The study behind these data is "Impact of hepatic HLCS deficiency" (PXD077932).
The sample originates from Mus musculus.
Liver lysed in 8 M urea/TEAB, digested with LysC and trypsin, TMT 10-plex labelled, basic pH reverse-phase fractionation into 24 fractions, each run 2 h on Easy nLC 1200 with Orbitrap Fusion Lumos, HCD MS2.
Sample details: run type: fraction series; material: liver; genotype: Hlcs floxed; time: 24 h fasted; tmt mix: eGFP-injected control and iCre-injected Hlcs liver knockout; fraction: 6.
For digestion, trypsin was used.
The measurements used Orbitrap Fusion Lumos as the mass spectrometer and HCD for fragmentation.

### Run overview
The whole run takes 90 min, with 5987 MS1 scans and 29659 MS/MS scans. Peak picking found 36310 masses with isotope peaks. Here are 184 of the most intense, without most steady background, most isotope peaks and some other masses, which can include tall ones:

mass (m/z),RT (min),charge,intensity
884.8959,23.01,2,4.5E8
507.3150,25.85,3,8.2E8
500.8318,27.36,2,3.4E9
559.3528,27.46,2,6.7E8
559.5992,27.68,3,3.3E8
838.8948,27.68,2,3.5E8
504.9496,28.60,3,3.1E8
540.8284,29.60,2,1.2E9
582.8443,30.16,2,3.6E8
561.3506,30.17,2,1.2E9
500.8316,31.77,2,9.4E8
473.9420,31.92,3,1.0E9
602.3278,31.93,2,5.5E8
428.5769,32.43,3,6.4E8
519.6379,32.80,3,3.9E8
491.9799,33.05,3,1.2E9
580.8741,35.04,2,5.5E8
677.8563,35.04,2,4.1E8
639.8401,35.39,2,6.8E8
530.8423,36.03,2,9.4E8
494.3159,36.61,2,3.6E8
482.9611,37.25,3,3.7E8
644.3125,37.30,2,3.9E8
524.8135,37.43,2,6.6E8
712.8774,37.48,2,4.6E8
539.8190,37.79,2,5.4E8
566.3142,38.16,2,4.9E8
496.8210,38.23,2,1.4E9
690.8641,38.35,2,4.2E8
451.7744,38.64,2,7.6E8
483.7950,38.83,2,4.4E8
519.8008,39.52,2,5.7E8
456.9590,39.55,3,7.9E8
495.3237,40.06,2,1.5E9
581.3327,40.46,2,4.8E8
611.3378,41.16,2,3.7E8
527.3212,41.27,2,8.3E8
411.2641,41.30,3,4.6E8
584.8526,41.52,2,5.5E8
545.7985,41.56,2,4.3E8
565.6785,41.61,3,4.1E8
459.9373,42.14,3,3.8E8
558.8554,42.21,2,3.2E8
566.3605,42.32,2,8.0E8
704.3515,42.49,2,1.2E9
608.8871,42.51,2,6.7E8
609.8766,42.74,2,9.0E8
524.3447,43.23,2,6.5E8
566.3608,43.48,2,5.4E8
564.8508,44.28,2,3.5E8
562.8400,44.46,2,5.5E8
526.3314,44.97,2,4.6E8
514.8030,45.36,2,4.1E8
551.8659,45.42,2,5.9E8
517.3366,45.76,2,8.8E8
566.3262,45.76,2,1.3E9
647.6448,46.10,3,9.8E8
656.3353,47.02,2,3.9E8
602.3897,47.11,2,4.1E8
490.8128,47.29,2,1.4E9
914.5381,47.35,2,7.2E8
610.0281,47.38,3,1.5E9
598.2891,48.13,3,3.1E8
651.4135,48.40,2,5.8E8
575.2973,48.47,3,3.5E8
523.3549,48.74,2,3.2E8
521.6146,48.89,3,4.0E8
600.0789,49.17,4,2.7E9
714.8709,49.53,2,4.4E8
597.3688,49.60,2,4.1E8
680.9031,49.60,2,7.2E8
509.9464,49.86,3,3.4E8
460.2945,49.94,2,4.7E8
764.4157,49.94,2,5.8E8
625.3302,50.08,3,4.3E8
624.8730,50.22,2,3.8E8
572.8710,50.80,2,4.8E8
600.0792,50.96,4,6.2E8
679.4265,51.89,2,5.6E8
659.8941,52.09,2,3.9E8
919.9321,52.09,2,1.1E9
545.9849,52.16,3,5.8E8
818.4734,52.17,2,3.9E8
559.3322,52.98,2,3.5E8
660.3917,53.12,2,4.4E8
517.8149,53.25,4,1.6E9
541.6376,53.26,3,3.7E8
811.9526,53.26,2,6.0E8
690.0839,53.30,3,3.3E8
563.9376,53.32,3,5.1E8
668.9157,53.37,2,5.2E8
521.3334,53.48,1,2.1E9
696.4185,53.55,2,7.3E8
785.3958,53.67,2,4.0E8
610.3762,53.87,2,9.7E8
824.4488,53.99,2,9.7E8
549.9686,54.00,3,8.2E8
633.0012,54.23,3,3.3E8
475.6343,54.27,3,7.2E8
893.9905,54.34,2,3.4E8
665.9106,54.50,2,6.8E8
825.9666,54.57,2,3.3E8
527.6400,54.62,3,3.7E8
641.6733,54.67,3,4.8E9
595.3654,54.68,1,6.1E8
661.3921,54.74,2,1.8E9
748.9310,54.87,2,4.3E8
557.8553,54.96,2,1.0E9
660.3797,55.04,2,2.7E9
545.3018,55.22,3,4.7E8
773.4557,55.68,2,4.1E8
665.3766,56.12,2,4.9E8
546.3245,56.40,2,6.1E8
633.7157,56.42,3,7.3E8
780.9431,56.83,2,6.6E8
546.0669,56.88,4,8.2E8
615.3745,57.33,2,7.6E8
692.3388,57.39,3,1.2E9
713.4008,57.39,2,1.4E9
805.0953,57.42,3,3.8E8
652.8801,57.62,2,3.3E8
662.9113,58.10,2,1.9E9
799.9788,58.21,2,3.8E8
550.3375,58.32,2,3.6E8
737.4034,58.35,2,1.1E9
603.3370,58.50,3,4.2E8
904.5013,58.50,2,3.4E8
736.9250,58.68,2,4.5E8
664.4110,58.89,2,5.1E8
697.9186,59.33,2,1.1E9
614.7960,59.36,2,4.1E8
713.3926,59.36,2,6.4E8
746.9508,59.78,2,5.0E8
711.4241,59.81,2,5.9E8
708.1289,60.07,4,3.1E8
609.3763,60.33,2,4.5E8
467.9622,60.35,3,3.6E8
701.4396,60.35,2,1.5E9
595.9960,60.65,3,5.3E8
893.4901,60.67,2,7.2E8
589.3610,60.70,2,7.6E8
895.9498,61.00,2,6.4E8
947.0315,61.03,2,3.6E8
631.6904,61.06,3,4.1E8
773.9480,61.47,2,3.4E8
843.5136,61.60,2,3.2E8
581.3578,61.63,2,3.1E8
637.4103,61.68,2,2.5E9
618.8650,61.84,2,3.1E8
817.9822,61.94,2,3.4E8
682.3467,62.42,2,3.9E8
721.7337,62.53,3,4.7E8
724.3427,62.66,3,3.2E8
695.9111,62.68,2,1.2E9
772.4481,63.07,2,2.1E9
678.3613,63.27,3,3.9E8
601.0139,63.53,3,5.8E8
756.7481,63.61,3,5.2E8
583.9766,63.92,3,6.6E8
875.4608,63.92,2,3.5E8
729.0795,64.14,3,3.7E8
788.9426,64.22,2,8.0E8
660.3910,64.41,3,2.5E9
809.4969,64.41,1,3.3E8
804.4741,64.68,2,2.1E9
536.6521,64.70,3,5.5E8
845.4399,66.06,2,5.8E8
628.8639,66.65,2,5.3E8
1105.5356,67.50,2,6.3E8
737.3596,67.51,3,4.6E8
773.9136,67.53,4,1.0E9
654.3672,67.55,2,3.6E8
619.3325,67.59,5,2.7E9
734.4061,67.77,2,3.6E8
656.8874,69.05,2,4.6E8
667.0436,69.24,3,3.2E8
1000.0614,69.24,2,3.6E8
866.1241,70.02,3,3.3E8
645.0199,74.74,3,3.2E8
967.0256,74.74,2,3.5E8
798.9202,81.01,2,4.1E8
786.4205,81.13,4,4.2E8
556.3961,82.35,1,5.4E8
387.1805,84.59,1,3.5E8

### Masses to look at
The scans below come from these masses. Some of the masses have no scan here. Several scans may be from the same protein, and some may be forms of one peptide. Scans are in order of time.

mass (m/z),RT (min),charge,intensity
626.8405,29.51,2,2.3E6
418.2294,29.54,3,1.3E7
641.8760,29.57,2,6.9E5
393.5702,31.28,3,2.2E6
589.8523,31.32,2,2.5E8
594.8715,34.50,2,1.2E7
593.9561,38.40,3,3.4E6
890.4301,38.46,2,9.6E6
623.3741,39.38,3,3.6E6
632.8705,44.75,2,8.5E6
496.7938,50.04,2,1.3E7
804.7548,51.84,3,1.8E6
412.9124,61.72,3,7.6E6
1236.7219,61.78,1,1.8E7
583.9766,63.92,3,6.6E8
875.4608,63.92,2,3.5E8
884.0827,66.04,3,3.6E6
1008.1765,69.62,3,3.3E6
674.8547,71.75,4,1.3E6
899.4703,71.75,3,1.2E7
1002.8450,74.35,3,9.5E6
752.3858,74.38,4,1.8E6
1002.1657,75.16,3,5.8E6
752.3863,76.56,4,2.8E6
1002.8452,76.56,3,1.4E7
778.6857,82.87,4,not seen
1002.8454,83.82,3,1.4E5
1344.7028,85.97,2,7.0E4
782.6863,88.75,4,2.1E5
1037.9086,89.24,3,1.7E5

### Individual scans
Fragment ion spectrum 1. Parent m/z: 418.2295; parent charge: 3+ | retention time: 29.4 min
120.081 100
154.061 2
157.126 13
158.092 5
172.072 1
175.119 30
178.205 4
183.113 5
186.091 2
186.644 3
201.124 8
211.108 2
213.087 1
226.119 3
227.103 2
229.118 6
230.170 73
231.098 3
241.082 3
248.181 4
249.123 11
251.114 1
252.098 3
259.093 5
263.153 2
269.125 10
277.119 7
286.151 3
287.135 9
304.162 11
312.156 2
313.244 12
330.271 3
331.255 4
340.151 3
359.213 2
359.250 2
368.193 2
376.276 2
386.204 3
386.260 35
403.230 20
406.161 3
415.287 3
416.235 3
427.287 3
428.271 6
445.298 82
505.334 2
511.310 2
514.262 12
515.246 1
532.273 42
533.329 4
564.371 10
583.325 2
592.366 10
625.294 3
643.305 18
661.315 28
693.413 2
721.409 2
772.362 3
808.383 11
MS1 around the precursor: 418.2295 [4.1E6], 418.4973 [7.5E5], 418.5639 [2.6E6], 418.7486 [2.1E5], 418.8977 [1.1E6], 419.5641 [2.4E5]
Fragment assignments: y1 +R = 175.12, y2 +E = 304.16, y3 +V = 403.23, y4 +E = 532.27, y5 +E = 661.32, y6 +F = 808.38, y7^2+ +K(+229.16) = 583.33, b2 +SK(+229.16) = 445.30, b3 +F = 592.37, b4 +E = 721.41, y1-NH3 = 158.09, y2-H2O = 286.15, y2-NH3 = 287.14, y3-NH3 = 386.20, y4-H2O = 514.26, y4-NH3 = 515.25, y5-H2O = 643.31, b2-H2O = 427.29, b2-NH3 = 428.27, a3 = 564.37, a4 = 693.41, int EV-CO = 201.12, int EV-H2O = 211.11, int EV = 229.12, int EE-CO = 231.10, int EE-H2O = 241.08, int FE-CO = 249.12, int EE = 259.09, int FE = 277.12, int FEE = 406.16, int K(+229.16)F = 505.33, Imm-F = 120.08, intact tag = 230.17
Candidate: SK(+229.16)FEEVER
Estimated probability: 99%
Other candidates: none found
From: Glucosidase 2 subunit beta (Prkcsh, O08795)

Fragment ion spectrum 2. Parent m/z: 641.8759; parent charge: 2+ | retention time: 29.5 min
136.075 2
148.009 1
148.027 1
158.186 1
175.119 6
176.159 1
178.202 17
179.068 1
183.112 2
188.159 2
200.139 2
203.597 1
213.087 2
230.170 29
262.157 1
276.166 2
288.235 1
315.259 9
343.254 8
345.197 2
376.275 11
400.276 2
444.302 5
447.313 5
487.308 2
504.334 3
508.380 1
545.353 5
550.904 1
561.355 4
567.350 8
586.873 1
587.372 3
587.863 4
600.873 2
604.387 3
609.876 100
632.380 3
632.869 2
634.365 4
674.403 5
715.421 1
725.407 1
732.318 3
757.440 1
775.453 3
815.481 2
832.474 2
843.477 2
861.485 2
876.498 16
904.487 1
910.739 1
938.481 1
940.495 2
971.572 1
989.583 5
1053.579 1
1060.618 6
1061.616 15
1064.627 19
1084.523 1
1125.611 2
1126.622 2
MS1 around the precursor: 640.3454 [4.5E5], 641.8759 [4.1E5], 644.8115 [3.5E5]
Fragment assignments: y1 +K(+229.16) = 376.28, y2 +Q = 504.33, y6 = 940.50, b1 +(+229.16)-I = 343.25, b2 +T = 444.30, b3 +T = 545.35, b4 +S = 632.38, y2-NH3 = 487.31, y3-CH4SO = 587.37, y4-CH4SO = 674.40, y5-CH4SO = 775.45, y6-CH4SO = 876.50, b5-CH4SO = 715.42, b6-CH4SO = 843.48, a1 = 315.26, a4 = 604.39, parent-CH4SO^2+ = 609.88, parent-H2O^2+ = 632.87, intact tag = 230.17
Candidate: (+229.16)-ITTSM(+15.99)QK(+229.16)
Estimated probability: 90%
Other candidates: none found
From: Cullin-2 (Cul2, Q9D4H8)

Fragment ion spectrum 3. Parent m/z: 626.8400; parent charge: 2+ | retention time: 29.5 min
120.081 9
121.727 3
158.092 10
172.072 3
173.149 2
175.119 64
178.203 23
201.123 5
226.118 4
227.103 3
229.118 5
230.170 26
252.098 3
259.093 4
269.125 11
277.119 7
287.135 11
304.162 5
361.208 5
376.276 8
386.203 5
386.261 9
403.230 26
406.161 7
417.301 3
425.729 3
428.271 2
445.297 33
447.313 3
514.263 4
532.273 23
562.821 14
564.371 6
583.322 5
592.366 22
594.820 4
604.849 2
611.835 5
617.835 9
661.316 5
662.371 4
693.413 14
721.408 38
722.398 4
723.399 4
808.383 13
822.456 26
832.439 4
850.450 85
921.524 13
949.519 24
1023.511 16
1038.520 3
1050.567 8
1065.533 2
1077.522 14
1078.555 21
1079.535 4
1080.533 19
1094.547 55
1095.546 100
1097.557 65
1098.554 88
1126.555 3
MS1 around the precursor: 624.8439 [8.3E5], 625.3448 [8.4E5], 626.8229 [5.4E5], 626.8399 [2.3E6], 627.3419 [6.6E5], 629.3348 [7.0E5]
Same neutral mass as scan 1, at another charge and at about the same time. Shared peaks include that scan's b4, y1, y2, y3, y4, y5, y6 and y7^2+.
Fragment assignments: y1 +R = 175.12, y2 +E = 304.16, y3 +V = 403.23, y4 +E = 532.27, y5 +E = 661.32, y6 +F = 808.38, y7^2+ +K(+229.16) = 583.32, b2 +SK(+229.16) = 445.30, b3 +F = 592.37, b4 +E = 721.41, b4^2+ = 361.21, b5 +E = 850.45, b5^2+ = 425.73, b6 +V = 949.52, b7 +E = 1078.56, y1-NH3 = 158.09, y2-NH3 = 287.14, y3-NH3 = 386.20, y4-H2O = 514.26, b2-NH3 = 428.27, b5-H2O = 832.44, a2 = 417.30, a3 = 564.37, a4 = 693.41, a5 = 822.46, a6 = 921.52, a7 = 1050.57, parent-H2O^2+ = 617.84, int EV-CO = 201.12, int EV = 229.12, int EE = 259.09, int FE = 277.12, int FEE = 406.16, Imm-F = 120.08, intact tag = 230.17
Candidate: SK(+229.16)FEEVER
Estimated probability: 99%
Other candidates: none found
From: Glucosidase 2 subunit beta (Prkcsh, O08795)

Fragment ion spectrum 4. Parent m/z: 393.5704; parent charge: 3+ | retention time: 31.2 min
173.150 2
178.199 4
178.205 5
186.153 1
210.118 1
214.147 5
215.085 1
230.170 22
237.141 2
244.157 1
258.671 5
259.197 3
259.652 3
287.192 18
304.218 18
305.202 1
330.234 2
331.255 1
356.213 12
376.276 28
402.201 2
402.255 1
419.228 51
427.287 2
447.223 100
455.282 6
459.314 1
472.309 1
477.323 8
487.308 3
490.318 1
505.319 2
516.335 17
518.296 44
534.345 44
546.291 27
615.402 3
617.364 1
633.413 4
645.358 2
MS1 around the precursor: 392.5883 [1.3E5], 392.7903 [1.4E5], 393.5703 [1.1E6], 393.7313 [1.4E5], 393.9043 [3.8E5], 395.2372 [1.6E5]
Fragment assignments: y1 +K(+229.16) = 376.28, y2 +T = 477.32, y3 +G = 534.35, y4 +V = 633.41, b1 +(+229.16)-G = 287.19, b2 +C(+57.02) = 447.22, b3 +V = 546.29, b4 +V = 645.36, y2-H2O = 459.31, y3-H2O = 516.34, y3-H2O^2+ = 258.67, y4-H2O = 615.40, a1 = 259.20, a2 = 419.23, a3 = 518.30, a4 = 617.36, intact tag = 230.17
Candidate: (+229.16)-GC(+57.02)VVGTK(+229.16)
Estimated probability: 99%
Other candidates: none found
From: Large ribosomal subunit protein uL3 (Rpl3, P27659)

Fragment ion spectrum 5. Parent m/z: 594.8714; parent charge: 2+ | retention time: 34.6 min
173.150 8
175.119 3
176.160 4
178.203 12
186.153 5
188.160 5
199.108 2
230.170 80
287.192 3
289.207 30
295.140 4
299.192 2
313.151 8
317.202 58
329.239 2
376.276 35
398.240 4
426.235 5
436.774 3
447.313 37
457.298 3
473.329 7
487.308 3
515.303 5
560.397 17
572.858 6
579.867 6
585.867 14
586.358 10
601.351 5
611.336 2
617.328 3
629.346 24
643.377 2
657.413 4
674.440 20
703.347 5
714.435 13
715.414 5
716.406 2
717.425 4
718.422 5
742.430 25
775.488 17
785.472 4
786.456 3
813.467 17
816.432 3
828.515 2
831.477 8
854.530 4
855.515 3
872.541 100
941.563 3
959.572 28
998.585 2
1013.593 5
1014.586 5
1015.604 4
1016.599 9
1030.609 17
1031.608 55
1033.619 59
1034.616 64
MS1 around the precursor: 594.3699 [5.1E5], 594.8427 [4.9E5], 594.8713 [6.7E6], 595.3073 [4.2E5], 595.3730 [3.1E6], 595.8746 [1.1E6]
Fragment assignments: y1 +K(+229.16) = 376.28, y2 +A = 447.31, y3 +L = 560.40, y4 +N = 674.44, y5 +T = 775.49, y6 +P = 872.54, y6^2+ = 436.77, b1 +(+229.16)-S = 317.20, b3 +PT = 515.30, b4 +N = 629.35, b5 +L = 742.43, b6 +A = 813.47, y4-NH3 = 657.41, y6-H2O = 854.53, y6-NH3 = 855.52, b4-H2O = 611.34, a1 = 289.21, a3 = 487.31, a4 = 601.35, a5 = 714.44, a6 = 785.47, parent-H2O^2+ = 585.87, parent-NH3^2+ = 586.36, int PT = 199.11, int PTN-H2O = 295.14, int PTN = 313.15, int PTNL = 426.24, intact tag = 230.17
Candidate: (+229.16)-SPTNLAK(+229.16)
Estimated probability: 99%
Other candidates: none found
From: Gag-Pol polyprotein (gag-pro-pol, G4V4Z1)

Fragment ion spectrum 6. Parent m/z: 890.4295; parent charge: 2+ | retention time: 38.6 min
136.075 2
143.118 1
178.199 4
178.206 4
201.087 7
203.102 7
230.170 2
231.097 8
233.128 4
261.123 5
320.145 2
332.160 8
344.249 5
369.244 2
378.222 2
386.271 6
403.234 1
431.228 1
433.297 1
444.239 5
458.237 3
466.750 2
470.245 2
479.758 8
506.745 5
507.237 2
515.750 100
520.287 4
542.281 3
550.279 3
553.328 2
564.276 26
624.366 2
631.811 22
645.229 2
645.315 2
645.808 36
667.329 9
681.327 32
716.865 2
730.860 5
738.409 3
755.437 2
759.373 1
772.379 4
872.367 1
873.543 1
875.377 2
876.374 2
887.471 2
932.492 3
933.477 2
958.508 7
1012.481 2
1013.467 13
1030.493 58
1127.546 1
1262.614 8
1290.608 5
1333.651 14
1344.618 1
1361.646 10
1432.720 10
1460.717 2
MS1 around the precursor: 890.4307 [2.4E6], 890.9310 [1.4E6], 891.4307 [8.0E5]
Fragment assignments: y3 +TEA = 320.15, b1 +(+229.16)-R = 386.27, b5 = 755.44, b7 +C(+57.02)D = 1030.49, b7^2+ = 515.75, b8 +P = 1127.55, b8^2+ = 564.28, b9 +Y = 1290.61, b9^2+ = 645.81, b10 +A = 1361.65, b10^2+ = 681.33, b11 +V = 1460.72, b11^2+ = 730.86, y2-H2O = 201.09, b3-NH3 = 553.33, b4-NH3 = 624.37, b5-NH3 = 738.41, b7-H2O = 1012.48, b7-NH3 = 1013.47, b7-H2O^2+ = 506.75, b7-NH3^2+ = 507.24, b10-NH3 = 1344.62, b12-H2O^2+ = 772.38, a9 = 1262.61, a10 = 1333.65, a11 = 1432.72, int TE-CO = 203.10, int TE = 231.10, int PY-CO = 233.13, int PY = 261.12, int PYA = 332.16, int PYAV = 431.23, int PSANC(+57.02)D = 645.23, Imm-Y = 136.08, intact tag = 230.17
Candidate: (+229.16)-RPSANC(+57.02)DPYAVTEA
Estimated probability: 99%
Other candidates: none found
From: Glutamine synthetase (Glul, P15105)

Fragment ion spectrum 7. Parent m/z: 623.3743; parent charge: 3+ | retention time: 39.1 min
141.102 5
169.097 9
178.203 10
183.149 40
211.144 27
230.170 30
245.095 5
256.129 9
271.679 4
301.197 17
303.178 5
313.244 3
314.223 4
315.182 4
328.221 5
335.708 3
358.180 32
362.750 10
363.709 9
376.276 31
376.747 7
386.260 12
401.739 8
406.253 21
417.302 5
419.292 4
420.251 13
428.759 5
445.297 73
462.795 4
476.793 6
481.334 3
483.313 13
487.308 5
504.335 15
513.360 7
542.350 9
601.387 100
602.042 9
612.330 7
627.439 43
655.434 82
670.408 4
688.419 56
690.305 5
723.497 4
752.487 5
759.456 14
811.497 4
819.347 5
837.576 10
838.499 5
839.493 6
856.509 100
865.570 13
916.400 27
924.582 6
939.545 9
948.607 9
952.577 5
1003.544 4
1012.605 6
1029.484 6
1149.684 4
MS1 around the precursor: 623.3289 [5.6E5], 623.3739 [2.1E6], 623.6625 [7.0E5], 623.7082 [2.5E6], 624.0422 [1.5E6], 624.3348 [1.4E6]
Fragment assignments: y1 +K(+229.16) = 376.28, y2 +Q = 504.34, y3 +P = 601.39, y3^2+ = 301.20, y4 +S = 688.42, y5 +A = 759.46, y6 +P = 856.51, y6^2+ = 428.76, y7 +M(+15.99) = 1003.54, b2 +SK(+229.16) = 445.30, b3 +P = 542.35, b3^2+ = 271.68, b4 +I = 655.43, b4^2+ = 328.22, b5 +P = 752.49, b5^2+ = 376.75, b6 +I = 865.57, b7 +M(+15.99) = 1012.61, y2-NH3 = 487.31, y4-H2O = 670.41, y4-H2O^2+ = 335.71, y6-H2O = 838.50, y7-CH4SO = 939.55, y9-CH4SO = 1149.68, b7-CH4SO = 948.61, a2 = 417.30, a4 = 627.44, a6 = 837.58, parent-CH4SO^3+ = 602.04, int PA-CO = 141.10, int PA = 169.10, int PI-CO = 183.15, int PI = 211.14, int M(+15.99)P = 245.10, int PAS = 256.13, int PIM(+15.99) = 358.18, intact tag = 230.17
Candidate: SK(+229.16)PIPIM(+15.99)PASPQK(+229.16)
Estimated probability: 99%
Other candidates: none found
From: Dynamin-1-like protein (Dnm1l, Q8K1M6)

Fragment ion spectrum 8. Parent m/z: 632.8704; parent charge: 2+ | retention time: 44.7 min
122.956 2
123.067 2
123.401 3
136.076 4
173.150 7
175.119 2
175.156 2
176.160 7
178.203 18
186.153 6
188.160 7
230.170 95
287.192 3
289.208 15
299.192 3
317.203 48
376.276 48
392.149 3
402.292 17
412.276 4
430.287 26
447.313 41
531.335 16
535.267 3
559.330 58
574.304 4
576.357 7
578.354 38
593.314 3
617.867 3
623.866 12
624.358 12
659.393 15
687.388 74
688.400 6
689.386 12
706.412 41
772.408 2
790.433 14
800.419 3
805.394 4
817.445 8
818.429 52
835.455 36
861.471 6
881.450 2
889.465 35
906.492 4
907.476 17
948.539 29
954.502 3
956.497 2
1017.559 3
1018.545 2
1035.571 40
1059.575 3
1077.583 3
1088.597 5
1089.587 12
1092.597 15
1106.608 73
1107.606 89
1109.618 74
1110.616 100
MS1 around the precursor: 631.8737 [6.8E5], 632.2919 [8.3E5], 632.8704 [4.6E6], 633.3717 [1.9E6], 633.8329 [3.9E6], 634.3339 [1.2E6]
Fragment assignments: y1 +K(+229.16) = 376.28, y2 +A = 447.31, y3 +M = 578.35, y4 +Q = 706.41, y5 +E = 835.46, y6 +L = 948.54, b1 +(+229.16)-S = 317.20, b2 +L = 430.29, b3 +E = 559.33, b4 +Q = 687.39, b5 +M = 818.43, b6 +A = 889.47, y4-H2O = 688.40, y4-NH3 = 689.39, y5-H2O = 817.45, b2-H2O = 412.28, b5-H2O = 800.42, a1 = 289.21, a2 = 402.29, a3 = 531.34, a4 = 659.39, a5 = 790.43, a6 = 861.47, parent-H2O^2+ = 623.87, parent-NH3^2+ = 624.36, intact tag = 230.17
Candidate: (+229.16)-SLEQMAK(+229.16)
Estimated probability: 99%
Other candidates: none found
From: Trifunctional enzyme subunit beta, mitochondrial (Hadhb, Q99JY0)

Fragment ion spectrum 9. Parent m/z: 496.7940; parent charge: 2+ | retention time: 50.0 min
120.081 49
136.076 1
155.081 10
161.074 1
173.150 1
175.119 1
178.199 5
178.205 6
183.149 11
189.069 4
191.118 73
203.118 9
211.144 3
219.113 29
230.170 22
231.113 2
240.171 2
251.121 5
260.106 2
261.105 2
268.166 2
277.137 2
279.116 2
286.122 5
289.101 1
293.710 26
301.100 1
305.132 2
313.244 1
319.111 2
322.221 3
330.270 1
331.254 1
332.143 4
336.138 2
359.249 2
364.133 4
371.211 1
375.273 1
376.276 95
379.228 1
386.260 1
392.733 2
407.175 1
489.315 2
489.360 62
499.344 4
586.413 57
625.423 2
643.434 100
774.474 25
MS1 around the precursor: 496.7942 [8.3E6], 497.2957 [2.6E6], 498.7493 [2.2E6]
Fragment assignments: y1 +K(+229.16) = 376.28, y2 +L = 489.36, y3 +P = 586.41, y4 +G = 643.43, y4^2+ = 322.22, y5 +M = 774.47, b2 +AF = 219.11, b4 +MG = 407.18, y1-NH3 = 359.25, y4-H2O = 625.42, y5-NH3^2+ = 379.23, b3-H2O = 332.14, a2 = 191.12, int GP = 155.08, int MG-CO = 161.07, int PL-CO = 183.15, int MG = 189.07, int PL = 211.14, int FM-CO = 251.12, int GPL = 268.17, int FM = 279.12, int MGP = 286.12, int FMG = 336.14, Imm-F = 120.08, intact tag = 230.17
Candidate: AFMGPLK(+229.16)
Estimated probability: 98%
Other candidates: none found
From: Large ribosomal subunit protein uL3 (Rpl3, P27659)

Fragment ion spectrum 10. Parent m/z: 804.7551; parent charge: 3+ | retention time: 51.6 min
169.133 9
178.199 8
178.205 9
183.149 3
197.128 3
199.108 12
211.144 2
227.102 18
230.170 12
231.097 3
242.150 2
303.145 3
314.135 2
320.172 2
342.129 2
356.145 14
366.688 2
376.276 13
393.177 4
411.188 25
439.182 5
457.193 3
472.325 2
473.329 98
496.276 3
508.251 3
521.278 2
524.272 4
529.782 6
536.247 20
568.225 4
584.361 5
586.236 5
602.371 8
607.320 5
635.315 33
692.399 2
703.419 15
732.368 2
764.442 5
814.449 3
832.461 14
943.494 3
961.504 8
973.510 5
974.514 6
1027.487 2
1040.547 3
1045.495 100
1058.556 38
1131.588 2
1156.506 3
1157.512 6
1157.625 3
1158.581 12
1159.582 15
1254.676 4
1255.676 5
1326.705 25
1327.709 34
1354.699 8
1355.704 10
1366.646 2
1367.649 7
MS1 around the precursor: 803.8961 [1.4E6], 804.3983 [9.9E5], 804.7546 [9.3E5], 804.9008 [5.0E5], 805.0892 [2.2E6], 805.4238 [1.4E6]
Fragment assignments: y1 +K(+229.16) = 376.28, y2 +P = 473.33, y3 +E = 602.37, y4 +T = 703.42, y5 +E = 832.46, y6 +E = 961.50, y7 +P = 1058.56, y7^2+ = 529.78, y8 +V = 1157.63, y9 +P = 1254.68, b2 +YR = 320.17, b4 +SE = 536.25, b5 +V = 635.32, b6 +P = 732.37, b6^2+ = 366.69, b9 +PTD = 1045.50, b10 +I = 1158.58, b12 +PV = 1354.70, y3-H2O = 584.36, y5-H2O = 814.45, y6-H2O = 943.49, y7-H2O = 1040.55, b2-NH3 = 303.15, b9-H2O = 1027.49, a4 = 508.25, a5 = 607.32, a12 = 1326.71, int VP-CO = 169.13, int IP-CO = 183.15, int VP = 197.13, int PT = 199.11, int IP = 211.14, int PE = 227.10, int ET = 231.10, int PTD = 314.14, int PEE = 356.15, int PPTD = 411.19, int PEET = 457.19, int PPTDI = 524.27, int PEETE = 586.24, intact tag = 230.17, b10 M+1 = 1159.58, y9 M+1 = 1255.68, a12 M+1 = 1327.71, b12 M+1 = 1355.70
Candidate: YRSEVPPTDIPVPEETEPK(+229.16)
Estimated probability: 99%
Other candidates: none found
From: Glucosidase 2 subunit beta (Prkcsh, O08795)

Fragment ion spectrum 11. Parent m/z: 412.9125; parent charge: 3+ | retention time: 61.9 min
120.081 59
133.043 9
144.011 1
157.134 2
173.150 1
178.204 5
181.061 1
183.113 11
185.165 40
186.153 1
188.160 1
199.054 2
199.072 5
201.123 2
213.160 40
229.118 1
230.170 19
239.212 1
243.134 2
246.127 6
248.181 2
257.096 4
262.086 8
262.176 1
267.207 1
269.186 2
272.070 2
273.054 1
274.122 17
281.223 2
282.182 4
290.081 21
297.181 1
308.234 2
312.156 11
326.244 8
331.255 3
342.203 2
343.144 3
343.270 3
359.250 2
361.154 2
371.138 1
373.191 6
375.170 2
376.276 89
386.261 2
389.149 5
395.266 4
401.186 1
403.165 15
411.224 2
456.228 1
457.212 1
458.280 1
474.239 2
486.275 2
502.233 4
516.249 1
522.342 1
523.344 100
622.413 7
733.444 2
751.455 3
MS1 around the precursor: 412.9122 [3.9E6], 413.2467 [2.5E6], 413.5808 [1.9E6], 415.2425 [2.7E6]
Fragment assignments: y1 +K(+229.16) = 376.28, y2 +F = 523.34, y2^2+ = 262.18, y3 +V = 622.41, y4 +E = 751.46, b2 +LV = 213.16, b3 +L = 326.24, b4 +C(+57.02) = 486.28, y1-NH3 = 359.25, y4-H2O = 733.44, b3-H2O = 308.23, a2 = 185.17, a4 = 458.28, int EV-CO = 201.12, int EV = 229.12, int LC(+57.02)-CO = 246.13, int C(+57.02)E-CO = 262.09, int C(+57.02)E-H2O = 272.07, int LC(+57.02) = 274.12, int C(+57.02)E = 290.08, int C(+57.02)EV-H2O = 371.14, int VLC(+57.02) = 373.19, int C(+57.02)EV = 389.15, int LC(+57.02)E = 403.17, int VLC(+57.02)E = 502.23, Imm-F = 120.08, Imm-C(cam) = 133.04, intact tag = 230.17
Candidate: LVLC(+57.02)EVFK(+229.16)
Estimated probability: 99%
Other candidates: none found
From: Glutamine synthetase (Glul, P15105)

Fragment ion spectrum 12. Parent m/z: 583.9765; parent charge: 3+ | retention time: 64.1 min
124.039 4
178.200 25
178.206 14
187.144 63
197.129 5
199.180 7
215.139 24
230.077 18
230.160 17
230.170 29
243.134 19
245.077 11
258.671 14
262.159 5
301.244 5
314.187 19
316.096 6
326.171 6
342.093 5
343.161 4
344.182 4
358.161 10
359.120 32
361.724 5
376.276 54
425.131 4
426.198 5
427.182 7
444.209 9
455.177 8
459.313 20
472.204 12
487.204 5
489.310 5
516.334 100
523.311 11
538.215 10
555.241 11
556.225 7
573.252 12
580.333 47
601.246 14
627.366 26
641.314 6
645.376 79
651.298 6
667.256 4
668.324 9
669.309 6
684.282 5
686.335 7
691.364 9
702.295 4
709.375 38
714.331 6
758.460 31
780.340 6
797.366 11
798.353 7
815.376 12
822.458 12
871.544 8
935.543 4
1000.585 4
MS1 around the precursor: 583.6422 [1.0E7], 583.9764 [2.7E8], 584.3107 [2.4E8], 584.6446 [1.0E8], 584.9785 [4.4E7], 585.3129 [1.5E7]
Fragment assignments: y1 +K(+229.16) = 376.28, y2 +M(+15.99) = 523.31, y2^2+ = 262.16, y3 +G = 580.33, y4 +E = 709.38, y5 +I = 822.46, y6 +I = 935.54, b2 +TL = 215.14, b4 +ND = 444.21, b5 +E = 573.25, b6 +L = 686.34, b7 +E = 815.38, y2-CH4SO = 459.31, y2-CH4SO^2+ = 230.16, y3-CH4SO = 516.33, y4-CH4SO = 645.38, y4-H2O = 691.36, y5-CH4SO = 758.46, y6-CH4SO = 871.54, y7-CH4SO = 1000.59, b2-H2O = 197.13, b4-H2O = 426.20, b4-NH3 = 427.18, b5-H2O = 555.24, b5-NH3 = 556.23, b6-H2O = 668.32, b6-NH3 = 669.31, b7-H2O = 797.37, b7-NH3 = 798.35, a2 = 187.14, int LND = 343.16, int DEL = 358.16, int NDE = 359.12, int LNDE = 472.20, int DELE = 487.20, intact tag = 230.17
Candidate: TLNDELEIIEGM(+15.99)K(+229.16)
Estimated probability: 99%
Other candidates: none found
From: 60 kDa heat shock protein, mitochondrial (Hspd1, P63038)

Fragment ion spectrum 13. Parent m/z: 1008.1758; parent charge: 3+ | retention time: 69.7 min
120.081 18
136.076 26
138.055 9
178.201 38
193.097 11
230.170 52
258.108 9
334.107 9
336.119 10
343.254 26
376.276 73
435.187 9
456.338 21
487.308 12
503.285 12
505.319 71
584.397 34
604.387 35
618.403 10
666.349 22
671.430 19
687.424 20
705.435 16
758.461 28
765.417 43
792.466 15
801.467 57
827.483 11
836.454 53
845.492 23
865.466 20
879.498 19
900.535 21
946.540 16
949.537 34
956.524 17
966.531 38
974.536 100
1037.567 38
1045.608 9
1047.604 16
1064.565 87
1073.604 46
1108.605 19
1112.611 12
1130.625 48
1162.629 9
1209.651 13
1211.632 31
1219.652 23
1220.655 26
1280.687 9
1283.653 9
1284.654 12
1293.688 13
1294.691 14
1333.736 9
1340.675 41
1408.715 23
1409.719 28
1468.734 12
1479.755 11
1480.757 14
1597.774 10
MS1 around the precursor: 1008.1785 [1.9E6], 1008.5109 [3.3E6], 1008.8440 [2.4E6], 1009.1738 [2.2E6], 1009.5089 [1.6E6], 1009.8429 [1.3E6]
Fragment assignments: y1 +K(+229.16) = 376.28, y2 +E = 505.32, y3 +V = 604.39, y5 +NM(+15.99) = 865.47, y9 = 1283.65, b1 +(+229.16)-I = 343.25, b2 +L = 456.34, b3 +Q = 584.40, b4 +S = 671.43, b5 +S = 758.46, b6 +S = 845.49, b7 +E = 974.54, b8 +V = 1073.60, b9 +G = 1130.63, b10 +Y = 1293.69, b11 +D = 1408.72, b12 +A = 1479.76, y2-H2O = 487.31, y4-CH4SO = 687.42, y5-CH4SO = 801.47, y6-CH4SO = 900.54, y7-CH4SO = 1047.60, y8-CH4SO = 1162.63, y9-CH4SO = 1219.65, y12-NH3 = 1597.77, b6-H2O = 827.48, b7-H2O = 956.52, b9-H2O = 1112.61, a7 = 946.54, a8 = 1045.61, int DAM(+15.99) = 334.11, int GYD = 336.12, int VGYD = 435.19, Imm-F = 120.08, Imm-Y = 136.08, intact tag = 230.17, y9-CH4SO M+1 = 1220.66, y9 M+1 = 1284.65, b10 M+1 = 1294.69, b11 M+1 = 1409.72, b12 M+1 = 1480.76
Candidate: (+229.16)-ILQSSSEVGYDAM(+15.99)LGDFVNM(+15.99)VEK(+229.16)
Estimated probability: 99%
Other candidates: none found
From: 60 kDa heat shock protein, mitochondrial (Hspd1, P63038)

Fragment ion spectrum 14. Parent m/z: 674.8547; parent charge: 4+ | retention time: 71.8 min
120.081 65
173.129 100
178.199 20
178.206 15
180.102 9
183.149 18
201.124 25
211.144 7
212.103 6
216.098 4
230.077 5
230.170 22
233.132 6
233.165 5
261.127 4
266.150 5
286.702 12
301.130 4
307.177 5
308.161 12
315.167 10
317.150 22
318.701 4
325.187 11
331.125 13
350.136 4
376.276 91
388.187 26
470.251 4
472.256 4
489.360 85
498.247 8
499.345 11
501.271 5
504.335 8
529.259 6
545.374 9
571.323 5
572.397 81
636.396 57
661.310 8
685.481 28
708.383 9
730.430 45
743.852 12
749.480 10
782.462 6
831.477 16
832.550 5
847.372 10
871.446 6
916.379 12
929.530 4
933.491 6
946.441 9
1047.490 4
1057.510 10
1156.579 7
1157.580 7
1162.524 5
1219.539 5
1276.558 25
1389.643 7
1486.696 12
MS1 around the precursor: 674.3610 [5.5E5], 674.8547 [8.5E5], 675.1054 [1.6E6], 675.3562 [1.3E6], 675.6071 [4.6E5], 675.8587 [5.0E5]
Fragment assignments: y1 +K(+229.16) = 376.28, y2 +L = 489.36, y3 +M(+15.99) = 636.40, y3^2+ = 318.70, y4 +I = 749.48, b2 +SI = 201.12, b3 +N = 315.17, y3-CH4SO = 572.40, y3-CH4SO^2+ = 286.70, y4-CH4SO = 685.48, y5-CH4SO = 832.55, a2 = 173.13, int PL-CO = 183.15, int PL = 211.14, int NP = 212.10, int TN = 216.10, int ND = 230.08, int IM(+15.99)-CO = 233.13, int IM(+15.99) = 261.13, int HY = 301.13, int INP = 325.19, int TND = 331.13, int YGE = 350.14, int PLGGF = 472.26, int PLGGFV = 571.32, Imm-F = 120.08, intact tag = 230.17
Candidate: SINPLGGFVHYGEVTNDFIM(+15.99)LK(+229.16)
Estimated probability: 90%
Other candidates: none found
From: Large ribosomal subunit protein uL3 (Rpl3, P27659)

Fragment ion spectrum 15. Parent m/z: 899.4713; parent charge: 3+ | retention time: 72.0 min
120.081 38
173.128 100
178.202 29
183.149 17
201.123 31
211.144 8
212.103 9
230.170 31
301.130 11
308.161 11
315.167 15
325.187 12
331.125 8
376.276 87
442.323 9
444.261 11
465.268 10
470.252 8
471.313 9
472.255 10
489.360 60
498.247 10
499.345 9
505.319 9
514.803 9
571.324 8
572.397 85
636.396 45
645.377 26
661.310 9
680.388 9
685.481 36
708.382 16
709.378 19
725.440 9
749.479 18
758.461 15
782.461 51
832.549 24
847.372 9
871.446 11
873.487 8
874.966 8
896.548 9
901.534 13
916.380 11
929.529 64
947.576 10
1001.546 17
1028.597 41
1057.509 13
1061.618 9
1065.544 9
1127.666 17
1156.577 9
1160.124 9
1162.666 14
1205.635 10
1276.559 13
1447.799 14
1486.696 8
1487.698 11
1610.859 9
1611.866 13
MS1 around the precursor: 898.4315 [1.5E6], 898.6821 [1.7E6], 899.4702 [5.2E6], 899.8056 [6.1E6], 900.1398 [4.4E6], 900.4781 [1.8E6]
The same neutral mass as scan 14, in a different charge state and at about the same time. Recurring here: that scan's b2, b3, y1, y2, y3 and y4.
Fragment assignments: y1 +K(+229.16) = 376.28, y2 +L = 489.36, y3 +M(+15.99) = 636.40, y4 +I = 749.48, y5 +F = 896.55, b2 +SI = 201.12, b3 +N = 315.17, y3-CH4SO = 572.40, y4-CH4SO = 685.48, y5-CH4SO = 832.55, y6-CH4SO = 947.58, y7-CH4SO = 1061.62, y8-CH4SO = 1162.67, y11-CH4SO = 1447.80, y12-CH4SO = 1610.86, a2 = 173.13, int INP = 325.19, int TND = 331.13, int PLGGF = 472.26, int PLGGFV = 571.32, Imm-F = 120.08, intact tag = 230.17, y12-CH4SO M+1 = 1611.87
Candidate: SINPLGGFVHYGEVTNDFIM(+15.99)LK(+229.16)
Estimated probability: 90%
Other candidates: none found
From: Large ribosomal subunit protein uL3 (Rpl3, P27659)

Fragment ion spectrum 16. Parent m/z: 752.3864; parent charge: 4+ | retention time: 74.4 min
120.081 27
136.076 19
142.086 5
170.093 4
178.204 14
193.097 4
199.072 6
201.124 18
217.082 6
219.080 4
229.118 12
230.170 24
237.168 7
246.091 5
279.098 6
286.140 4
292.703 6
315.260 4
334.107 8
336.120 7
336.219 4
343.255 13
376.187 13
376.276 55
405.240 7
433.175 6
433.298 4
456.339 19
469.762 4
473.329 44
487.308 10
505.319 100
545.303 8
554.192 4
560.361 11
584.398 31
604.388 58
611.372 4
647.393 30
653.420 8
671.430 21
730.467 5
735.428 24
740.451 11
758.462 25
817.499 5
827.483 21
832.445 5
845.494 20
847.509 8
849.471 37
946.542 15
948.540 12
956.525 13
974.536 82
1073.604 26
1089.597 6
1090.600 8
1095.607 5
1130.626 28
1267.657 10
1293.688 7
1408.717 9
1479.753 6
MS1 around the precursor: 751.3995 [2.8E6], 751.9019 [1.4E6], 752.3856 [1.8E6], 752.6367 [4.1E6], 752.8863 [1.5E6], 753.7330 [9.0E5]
Relative to scan 13, this peptide measures about 15.99 Da lighter. The peaks in common include that scan's b8, b9, b10, b11, b12, y1, y2 and y3. Moved by the same mass: scan 13's y5 to 849.47, y9 to 1267.66.
Fragment assignments: y1 +K(+229.16) = 376.28, y2 +E = 505.32, y3 +V = 604.39, y4 +M = 735.43, y5 +N = 849.47, y6 +V = 948.54, y7 +F = 1095.61, y9 +GD = 1267.66, b1 +(+229.16)-I = 343.26, b2 +L = 456.34, b3 +Q = 584.40, b4 +S = 671.43, b5 +S = 758.46, b6 +S = 845.49, b7 +E = 974.54, b8 +V = 1073.60, b9 +G = 1130.63, b10 +Y = 1293.69, b11 +D = 1408.72, b12 +A = 1479.75, y2-H2O = 487.31, y5-NH3 = 832.45, b4-H2O = 653.42, b5-H2O = 740.45, b6-H2O = 827.48, b7-H2O = 956.53, a1 = 315.26, a5 = 730.47, a6 = 817.50, a7 = 946.54, int SE-H2O = 199.07, int EV-CO = 201.12, int SE = 217.08, int AM(+15.99) = 219.08, int EV = 229.12, int NM = 246.09, int YD = 279.10, int EVG = 286.14, int DAM(+15.99) = 334.11, int GYD = 336.12, int M(+15.99)LGD = 433.18, Imm-F = 120.08, Imm-Y = 136.08, intact tag = 230.17
Candidate: (+229.16)-ILQSSSEVGYDAM(+15.99)LGDFVNMVEK(+229.16)
Estimated probability: 99%
Other candidates: none found
From: 60 kDa heat shock protein, mitochondrial (Hspd1, P63038)

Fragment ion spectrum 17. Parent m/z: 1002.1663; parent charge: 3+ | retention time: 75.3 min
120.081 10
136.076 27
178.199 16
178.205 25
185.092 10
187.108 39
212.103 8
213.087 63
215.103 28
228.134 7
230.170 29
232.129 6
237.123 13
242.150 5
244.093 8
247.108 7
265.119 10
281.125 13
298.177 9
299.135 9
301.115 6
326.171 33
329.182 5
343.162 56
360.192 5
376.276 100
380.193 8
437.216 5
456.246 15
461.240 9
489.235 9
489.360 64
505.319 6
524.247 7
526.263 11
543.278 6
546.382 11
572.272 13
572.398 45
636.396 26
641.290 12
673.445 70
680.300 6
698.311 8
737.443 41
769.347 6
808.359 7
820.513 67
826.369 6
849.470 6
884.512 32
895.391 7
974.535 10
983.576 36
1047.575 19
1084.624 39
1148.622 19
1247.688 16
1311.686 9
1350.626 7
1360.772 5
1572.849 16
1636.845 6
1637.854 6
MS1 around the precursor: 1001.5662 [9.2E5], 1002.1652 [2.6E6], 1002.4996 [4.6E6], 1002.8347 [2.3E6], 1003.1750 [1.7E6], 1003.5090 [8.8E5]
Fragment assignments: nothing assigned
Candidate: none found

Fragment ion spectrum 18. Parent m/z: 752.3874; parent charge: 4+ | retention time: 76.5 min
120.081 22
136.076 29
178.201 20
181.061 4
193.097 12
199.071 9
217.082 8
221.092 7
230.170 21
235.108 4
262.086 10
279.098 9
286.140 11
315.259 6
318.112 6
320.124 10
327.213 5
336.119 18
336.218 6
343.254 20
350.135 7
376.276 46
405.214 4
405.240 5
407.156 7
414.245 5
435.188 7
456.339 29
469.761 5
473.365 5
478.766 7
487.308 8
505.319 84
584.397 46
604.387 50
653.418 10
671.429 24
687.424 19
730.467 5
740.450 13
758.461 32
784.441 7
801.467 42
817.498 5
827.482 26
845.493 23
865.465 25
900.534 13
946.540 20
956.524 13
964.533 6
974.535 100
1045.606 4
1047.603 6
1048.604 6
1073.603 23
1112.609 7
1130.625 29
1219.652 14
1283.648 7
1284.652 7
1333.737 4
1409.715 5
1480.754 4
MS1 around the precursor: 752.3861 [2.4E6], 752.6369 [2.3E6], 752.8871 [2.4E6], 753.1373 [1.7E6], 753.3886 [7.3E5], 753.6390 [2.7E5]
The same precursor as scan 16, but 2 min later. A modification may sit on another residue here, which would move the fragments between the two sites. Recurring here: scan 16's b5, b6, b7, b8, b9, y1, y2 and y3.
Fragment assignments: y1 +K(+229.16) = 376.28, y2 +E = 505.32, y3 +V = 604.39, y5 +NM(+15.99) = 865.47, y6 +V = 964.53, y9 +GDF = 1283.65, b1 +(+229.16)-I = 343.25, b2 +L = 456.34, b3 +Q = 584.40, b4 +S = 671.43, b5 +S = 758.46, b6 +S = 845.49, b7 +E = 974.54, b8 +V = 1073.60, b9 +G = 1130.63, y2-H2O = 487.31, y4-CH4SO = 687.42, y5-CH4SO = 801.47, y6-CH4SO = 900.53, y7-CH4SO = 1047.60, y9-CH4SO = 1219.65, b4-H2O = 653.42, b5-H2O = 740.45, b6-H2O = 827.48, b7-H2O = 956.52, b9-H2O = 1112.61, a1 = 315.26, a5 = 730.47, a6 = 817.50, a7 = 946.54, a8 = 1045.61, int GY-CO = 193.10, int SE-H2O = 199.07, int SE = 217.08, int GY = 221.09, int NM(+15.99) = 262.09, int YD = 279.10, int EVG = 286.14, int DAM = 318.11, int GDF = 320.12, int GYD = 336.12, int YDA = 350.14, int GYDA = 407.16, int VGYD = 435.19, Imm-F = 120.08, Imm-Y = 136.08, intact tag = 230.17, y7-CH4SO M+1 = 1048.60, y9 M+1 = 1284.65
Candidate: (+229.16)-ILQSSSEVGYDAMLGDFVNM(+15.99)VEK(+229.16)
Estimated probability: 99%
Other candidates: none found
From: 60 kDa heat shock protein, mitochondrial (Hspd1, P63038)

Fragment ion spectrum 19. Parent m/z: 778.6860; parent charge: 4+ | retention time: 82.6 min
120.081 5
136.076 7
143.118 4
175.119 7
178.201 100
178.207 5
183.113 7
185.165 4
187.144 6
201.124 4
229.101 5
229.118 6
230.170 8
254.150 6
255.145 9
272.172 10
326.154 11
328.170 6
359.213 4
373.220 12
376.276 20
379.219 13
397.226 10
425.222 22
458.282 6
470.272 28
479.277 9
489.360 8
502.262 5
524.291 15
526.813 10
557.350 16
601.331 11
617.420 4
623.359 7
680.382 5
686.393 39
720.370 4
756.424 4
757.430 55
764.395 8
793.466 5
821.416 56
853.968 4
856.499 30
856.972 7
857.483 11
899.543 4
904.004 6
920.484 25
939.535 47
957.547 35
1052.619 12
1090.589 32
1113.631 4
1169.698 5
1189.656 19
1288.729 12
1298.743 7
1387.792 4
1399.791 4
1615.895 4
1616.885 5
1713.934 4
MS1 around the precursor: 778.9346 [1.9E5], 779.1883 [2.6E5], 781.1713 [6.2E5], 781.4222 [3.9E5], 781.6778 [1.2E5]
Fragment assignments: y1 +R = 175.12, y2 +P = 272.17, y3 +T = 373.22, y4 +E = 502.26, y5 +V = 601.33, y6 +Y = 764.40, y7 +G = 821.42, y8 +V = 920.48, y10 +GI = 1090.59, y11 +V = 1189.66, y12 +V = 1288.73, y13 +V = 1387.79, y15 +PM = 1615.90, y16^2+ +P = 856.97, b1 +(+229.16)-E = 359.21, b2 +V = 458.28, b3 +V = 557.35, b4 +E = 686.39, b5 +A = 757.43, b6 +V = 856.50, b7 +T = 957.55, b9 +IV = 1169.70, b10 +E = 1298.74, b11 +T = 1399.79, y2-NH3 = 255.15, b7-H2O = 939.54, b8-H2O = 1052.62, int VT-H2O = 183.11, int VT = 201.12, int PM = 229.10, int VE = 229.12, int PPM = 326.15, int PMV = 328.17, int PPMV = 425.22, int PPMVV = 524.29, int PPMVVV = 623.36, Imm-Y = 136.08, intact tag = 230.17, y15 M+1 = 1616.89
Candidate: (+229.16)-EVVEAVTIVETPPMVVVGIVGYVETPR
Estimated probability: 99%
Other candidates: none found
From: Large ribosomal subunit protein uL3 (Rpl3, P27659)

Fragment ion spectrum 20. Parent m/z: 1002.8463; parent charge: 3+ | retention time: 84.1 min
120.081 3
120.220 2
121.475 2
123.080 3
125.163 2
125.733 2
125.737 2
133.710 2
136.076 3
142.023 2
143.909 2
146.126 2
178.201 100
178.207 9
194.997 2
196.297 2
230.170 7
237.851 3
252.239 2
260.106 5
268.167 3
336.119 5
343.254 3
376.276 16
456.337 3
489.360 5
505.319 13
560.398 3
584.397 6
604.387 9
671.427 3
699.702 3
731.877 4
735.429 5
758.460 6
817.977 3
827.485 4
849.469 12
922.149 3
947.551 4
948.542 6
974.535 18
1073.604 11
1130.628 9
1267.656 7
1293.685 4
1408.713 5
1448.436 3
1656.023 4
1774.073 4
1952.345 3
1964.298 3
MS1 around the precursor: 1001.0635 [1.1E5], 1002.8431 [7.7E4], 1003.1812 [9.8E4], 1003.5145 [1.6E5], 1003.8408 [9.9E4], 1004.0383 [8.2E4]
The same neutral mass as scan 16, in a different charge state, but 10 min later. Shared peaks include scan 16's b11, y1, y2, y3, y4, y5, y6 and y9.
Fragment assignments: y1 +K(+229.16) = 376.28, y2 +E = 505.32, y3 +V = 604.39, y4 +M = 735.43, y5 +N = 849.47, y6 +V = 948.54, y9 +GDF = 1267.66, b1 +(+229.16)-I = 343.25, b2 +L = 456.34, b3 +Q = 584.40, b4 +S = 671.43, b5 +S = 758.46, b7 +SE = 974.54, b8 +V = 1073.60, b9 +G = 1130.63, b10 +Y = 1293.69, b11 +D = 1408.71, b6-H2O = 827.49, int GYD = 336.12, Imm-F = 120.08, Imm-Y = 136.08, intact tag = 230.17
Candidate: (+229.16)-ILQSSSEVGYDAM(+15.99)LGDFVNMVEK(+229.16)
Estimated probability: 99%
Other candidates: none found
From: 60 kDa heat shock protein, mitochondrial (Hspd1, P63038)

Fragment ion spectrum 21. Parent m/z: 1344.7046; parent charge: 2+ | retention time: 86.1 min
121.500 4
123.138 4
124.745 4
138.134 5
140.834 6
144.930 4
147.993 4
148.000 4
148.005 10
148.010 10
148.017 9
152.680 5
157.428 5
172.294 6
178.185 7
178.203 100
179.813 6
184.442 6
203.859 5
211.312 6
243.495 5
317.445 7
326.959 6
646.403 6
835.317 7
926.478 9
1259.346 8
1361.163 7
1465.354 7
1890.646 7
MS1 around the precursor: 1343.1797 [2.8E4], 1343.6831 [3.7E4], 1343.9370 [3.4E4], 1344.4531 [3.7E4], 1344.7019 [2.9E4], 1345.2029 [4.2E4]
Fragment assignments: nothing assigned
Candidate: no confident match

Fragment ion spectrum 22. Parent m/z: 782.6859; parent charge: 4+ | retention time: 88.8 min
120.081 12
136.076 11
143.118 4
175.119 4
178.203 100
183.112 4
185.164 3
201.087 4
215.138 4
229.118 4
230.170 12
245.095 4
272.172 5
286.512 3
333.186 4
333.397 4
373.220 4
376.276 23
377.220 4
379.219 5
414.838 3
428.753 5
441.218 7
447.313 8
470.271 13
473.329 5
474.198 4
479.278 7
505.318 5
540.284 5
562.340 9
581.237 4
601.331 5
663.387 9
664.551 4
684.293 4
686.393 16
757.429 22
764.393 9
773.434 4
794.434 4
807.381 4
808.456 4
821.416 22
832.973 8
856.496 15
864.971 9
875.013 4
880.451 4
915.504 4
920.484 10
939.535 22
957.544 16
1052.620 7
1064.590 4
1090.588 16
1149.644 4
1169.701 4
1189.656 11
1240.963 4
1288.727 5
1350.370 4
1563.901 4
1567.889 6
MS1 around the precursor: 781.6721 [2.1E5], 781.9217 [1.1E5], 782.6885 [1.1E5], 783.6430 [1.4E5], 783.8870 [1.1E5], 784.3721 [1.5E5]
Against scan 19, the neutral mass is about 16.00 Da heavier. The peaks in common include that scan's y3, y5, y6, y7, y8, y10, y11 and y12. Moved by the same mass, divided by the ion's charge: that scan's y16^2+ to 864.97.
Fragment assignments: y1 +R = 175.12, y2 +P = 272.17, y3 +T = 373.22, y5 +VE = 601.33, y6 +Y = 764.39, y7 +G = 821.42, y8 +V = 920.48, y10 +GI = 1090.59, y11 +V = 1189.66, y12 +V = 1288.73, y16^2+ = 864.97, y17^2+ +T = 915.50, b4 = 686.39, b5 +A = 757.43, b6 +V = 856.50, b7 +T = 957.54, b9 +IV = 1169.70, y15-CH4SO = 1567.89, y16-CH4SO^2+ = 832.97, b7-H2O = 939.54, b8-H2O = 1052.62, int PPM(+15.99)V = 441.22, int PPM(+15.99)VV = 540.28, Imm-Y = 136.08, intact tag = 230.17
Candidate: (+229.16)-EVVEAVTIVETPPM(+15.99)VVVGIVGYVETPR
Estimated probability: 99%
Other candidates: none found
From: Large ribosomal subunit protein uL3 (Rpl3, P27659)

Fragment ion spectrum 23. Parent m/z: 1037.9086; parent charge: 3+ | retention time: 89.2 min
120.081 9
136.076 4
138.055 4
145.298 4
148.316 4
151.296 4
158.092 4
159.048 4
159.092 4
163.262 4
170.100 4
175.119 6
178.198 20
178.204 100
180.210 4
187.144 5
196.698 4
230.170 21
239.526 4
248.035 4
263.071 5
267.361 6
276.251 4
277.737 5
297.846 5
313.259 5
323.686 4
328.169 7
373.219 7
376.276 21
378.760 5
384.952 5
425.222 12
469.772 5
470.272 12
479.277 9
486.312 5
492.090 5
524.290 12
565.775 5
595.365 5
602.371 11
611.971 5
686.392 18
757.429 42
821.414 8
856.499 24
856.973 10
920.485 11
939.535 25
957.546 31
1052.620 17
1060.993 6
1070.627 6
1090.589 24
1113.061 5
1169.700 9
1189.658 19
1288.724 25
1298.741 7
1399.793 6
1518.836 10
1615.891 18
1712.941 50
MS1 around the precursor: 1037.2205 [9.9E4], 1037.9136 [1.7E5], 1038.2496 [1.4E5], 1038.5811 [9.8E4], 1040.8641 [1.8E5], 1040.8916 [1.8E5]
Same neutral mass as scan 19, at another charge, but 7 min later. The peaks in common include scan 19's y3, y7, y8, y10, y11, y12, y15 and y16^2+.
Fragment assignments: y1 +R = 175.12, y3 +TP = 373.22, y7 = 821.41, y8 +V = 920.49, y10 +GI = 1090.59, y11 +V = 1189.66, y12 +V = 1288.72, y14 +MV = 1518.84, y15 +P = 1615.89, y16 +P = 1712.94, y16^2+ = 856.97, b4 = 686.39, b5 +A = 757.43, b6 +V = 856.50, b7 +T = 957.55, b8 +I = 1070.63, b9 +V = 1169.70, b10 +E = 1298.74, b11 +T = 1399.79, y1-NH3 = 158.09, b7-H2O = 939.54, b8-H2O = 1052.62, int PMV = 328.17, int PPMV = 425.22, int PPMVV = 524.29, Imm-Y = 136.08, intact tag = 230.17
Candidate: (+229.16)-EVVEAVTIVETPPMVVVGIVGYVETPR
Estimated probability: 99%
Other candidates: none found
From: Large ribosomal subunit protein uL3 (Rpl3, P27659)

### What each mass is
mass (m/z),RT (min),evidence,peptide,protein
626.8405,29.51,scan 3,SK(+229.16)FEEVER,Prkcsh
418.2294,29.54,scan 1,SK(+229.16)FEEVER,Prkcsh
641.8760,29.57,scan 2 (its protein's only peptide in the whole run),(+229.16)-ITTSM(+15.99)QK(+229.16),Cul2 (rests on one peptide)
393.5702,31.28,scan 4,(+229.16)-GC(+57.02)VVGTK(+229.16),Rpl3
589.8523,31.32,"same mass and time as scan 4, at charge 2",(+229.16)-GC(+57.02)VVGTK(+229.16),Rpl3
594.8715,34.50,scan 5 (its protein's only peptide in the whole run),(+229.16)-SPTNLAK(+229.16),gag-pro-pol (rests on one peptide)
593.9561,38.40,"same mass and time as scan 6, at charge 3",(+229.16)-RPSANC(+57.02)DPYAVTEA,Glul
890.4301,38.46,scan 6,(+229.16)-RPSANC(+57.02)DPYAVTEA,Glul
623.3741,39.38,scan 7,SK(+229.16)PIPIM(+15.99)PASPQK(+229.16),Dnm1l
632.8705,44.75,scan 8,(+229.16)-SLEQMAK(+229.16),Hadhb
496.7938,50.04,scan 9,AFMGPLK(+229.16),Rpl3
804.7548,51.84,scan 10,YRSEVPPTDIPVPEETEPK(+229.16),Prkcsh
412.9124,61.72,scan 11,LVLC(+57.02)EVFK(+229.16),Glul
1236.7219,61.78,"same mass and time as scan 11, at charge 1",LVLC(+57.02)EVFK(+229.16),Glul
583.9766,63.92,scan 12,TLNDELEIIEGM(+15.99)K(+229.16),Hspd1
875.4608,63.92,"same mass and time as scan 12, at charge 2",TLNDELEIIEGM(+15.99)K(+229.16),Hspd1
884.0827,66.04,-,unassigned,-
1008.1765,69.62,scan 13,(+229.16)-ILQSSSEVGYDAM(+15.99)LGDFVNM(+15.99)VEK(+229.16),Hspd1
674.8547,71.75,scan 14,SINPLGGFVHYGEVTNDFIM(+15.99)LK(+229.16),Rpl3
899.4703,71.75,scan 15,SINPLGGFVHYGEVTNDFIM(+15.99)LK(+229.16),Rpl3
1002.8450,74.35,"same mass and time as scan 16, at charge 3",(+229.16)-ILQSSSEVGYDAM(+15.99)LGDFVNMVEK(+229.16),Hspd1
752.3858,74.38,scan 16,(+229.16)-ILQSSSEVGYDAM(+15.99)LGDFVNMVEK(+229.16),Hspd1
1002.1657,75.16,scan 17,unassigned,-
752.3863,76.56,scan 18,(+229.16)-ILQSSSEVGYDAMLGDFVNM(+15.99)VEK(+229.16),Hspd1
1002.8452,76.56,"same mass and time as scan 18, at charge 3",(+229.16)-ILQSSSEVGYDAMLGDFVNM(+15.99)VEK(+229.16),Hspd1
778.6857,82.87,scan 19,(+229.16)-EVVEAVTIVETPPMVVVGIVGYVETPR,Rpl3
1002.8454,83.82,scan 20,(+229.16)-ILQSSSEVGYDAM(+15.99)LGDFVNMVEK(+229.16),Hspd1
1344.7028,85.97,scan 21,unassigned,-
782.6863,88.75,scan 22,(+229.16)-EVVEAVTIVETPPM(+15.99)VVVGIVGYVETPR,Rpl3
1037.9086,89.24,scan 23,(+229.16)-EVVEAVTIVETPPMVVVGIVGYVETPR,Rpl3

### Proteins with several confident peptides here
- Scans 1, 3 and 10: 2 peptides of Glucosidase 2 subunit beta (Prkcsh, O08795). These scans cover residues 280-298 and 368-375 of its 521 residues.
- Scans 4, 9, 14, 15, 19, 22 and 23: 4 peptides of Large ribosomal subunit protein uL3 (Rpl3, P27659). These scans cover residues 71-97, 313-341 and 387-393 of its 403 residues.
- Scans 6 and 11: 2 peptides of Glutamine synthetase (Glul, P15105). These scans cover residues 96-103 and 341-354 of its 373 residues.
- Scans 12, 13, 16, 18 and 20: 2 peptides of 60 kDa heat shock protein, mitochondrial (Hspd1, P63038). These scans cover residues 206-218 and 494-516 of its 573 residues.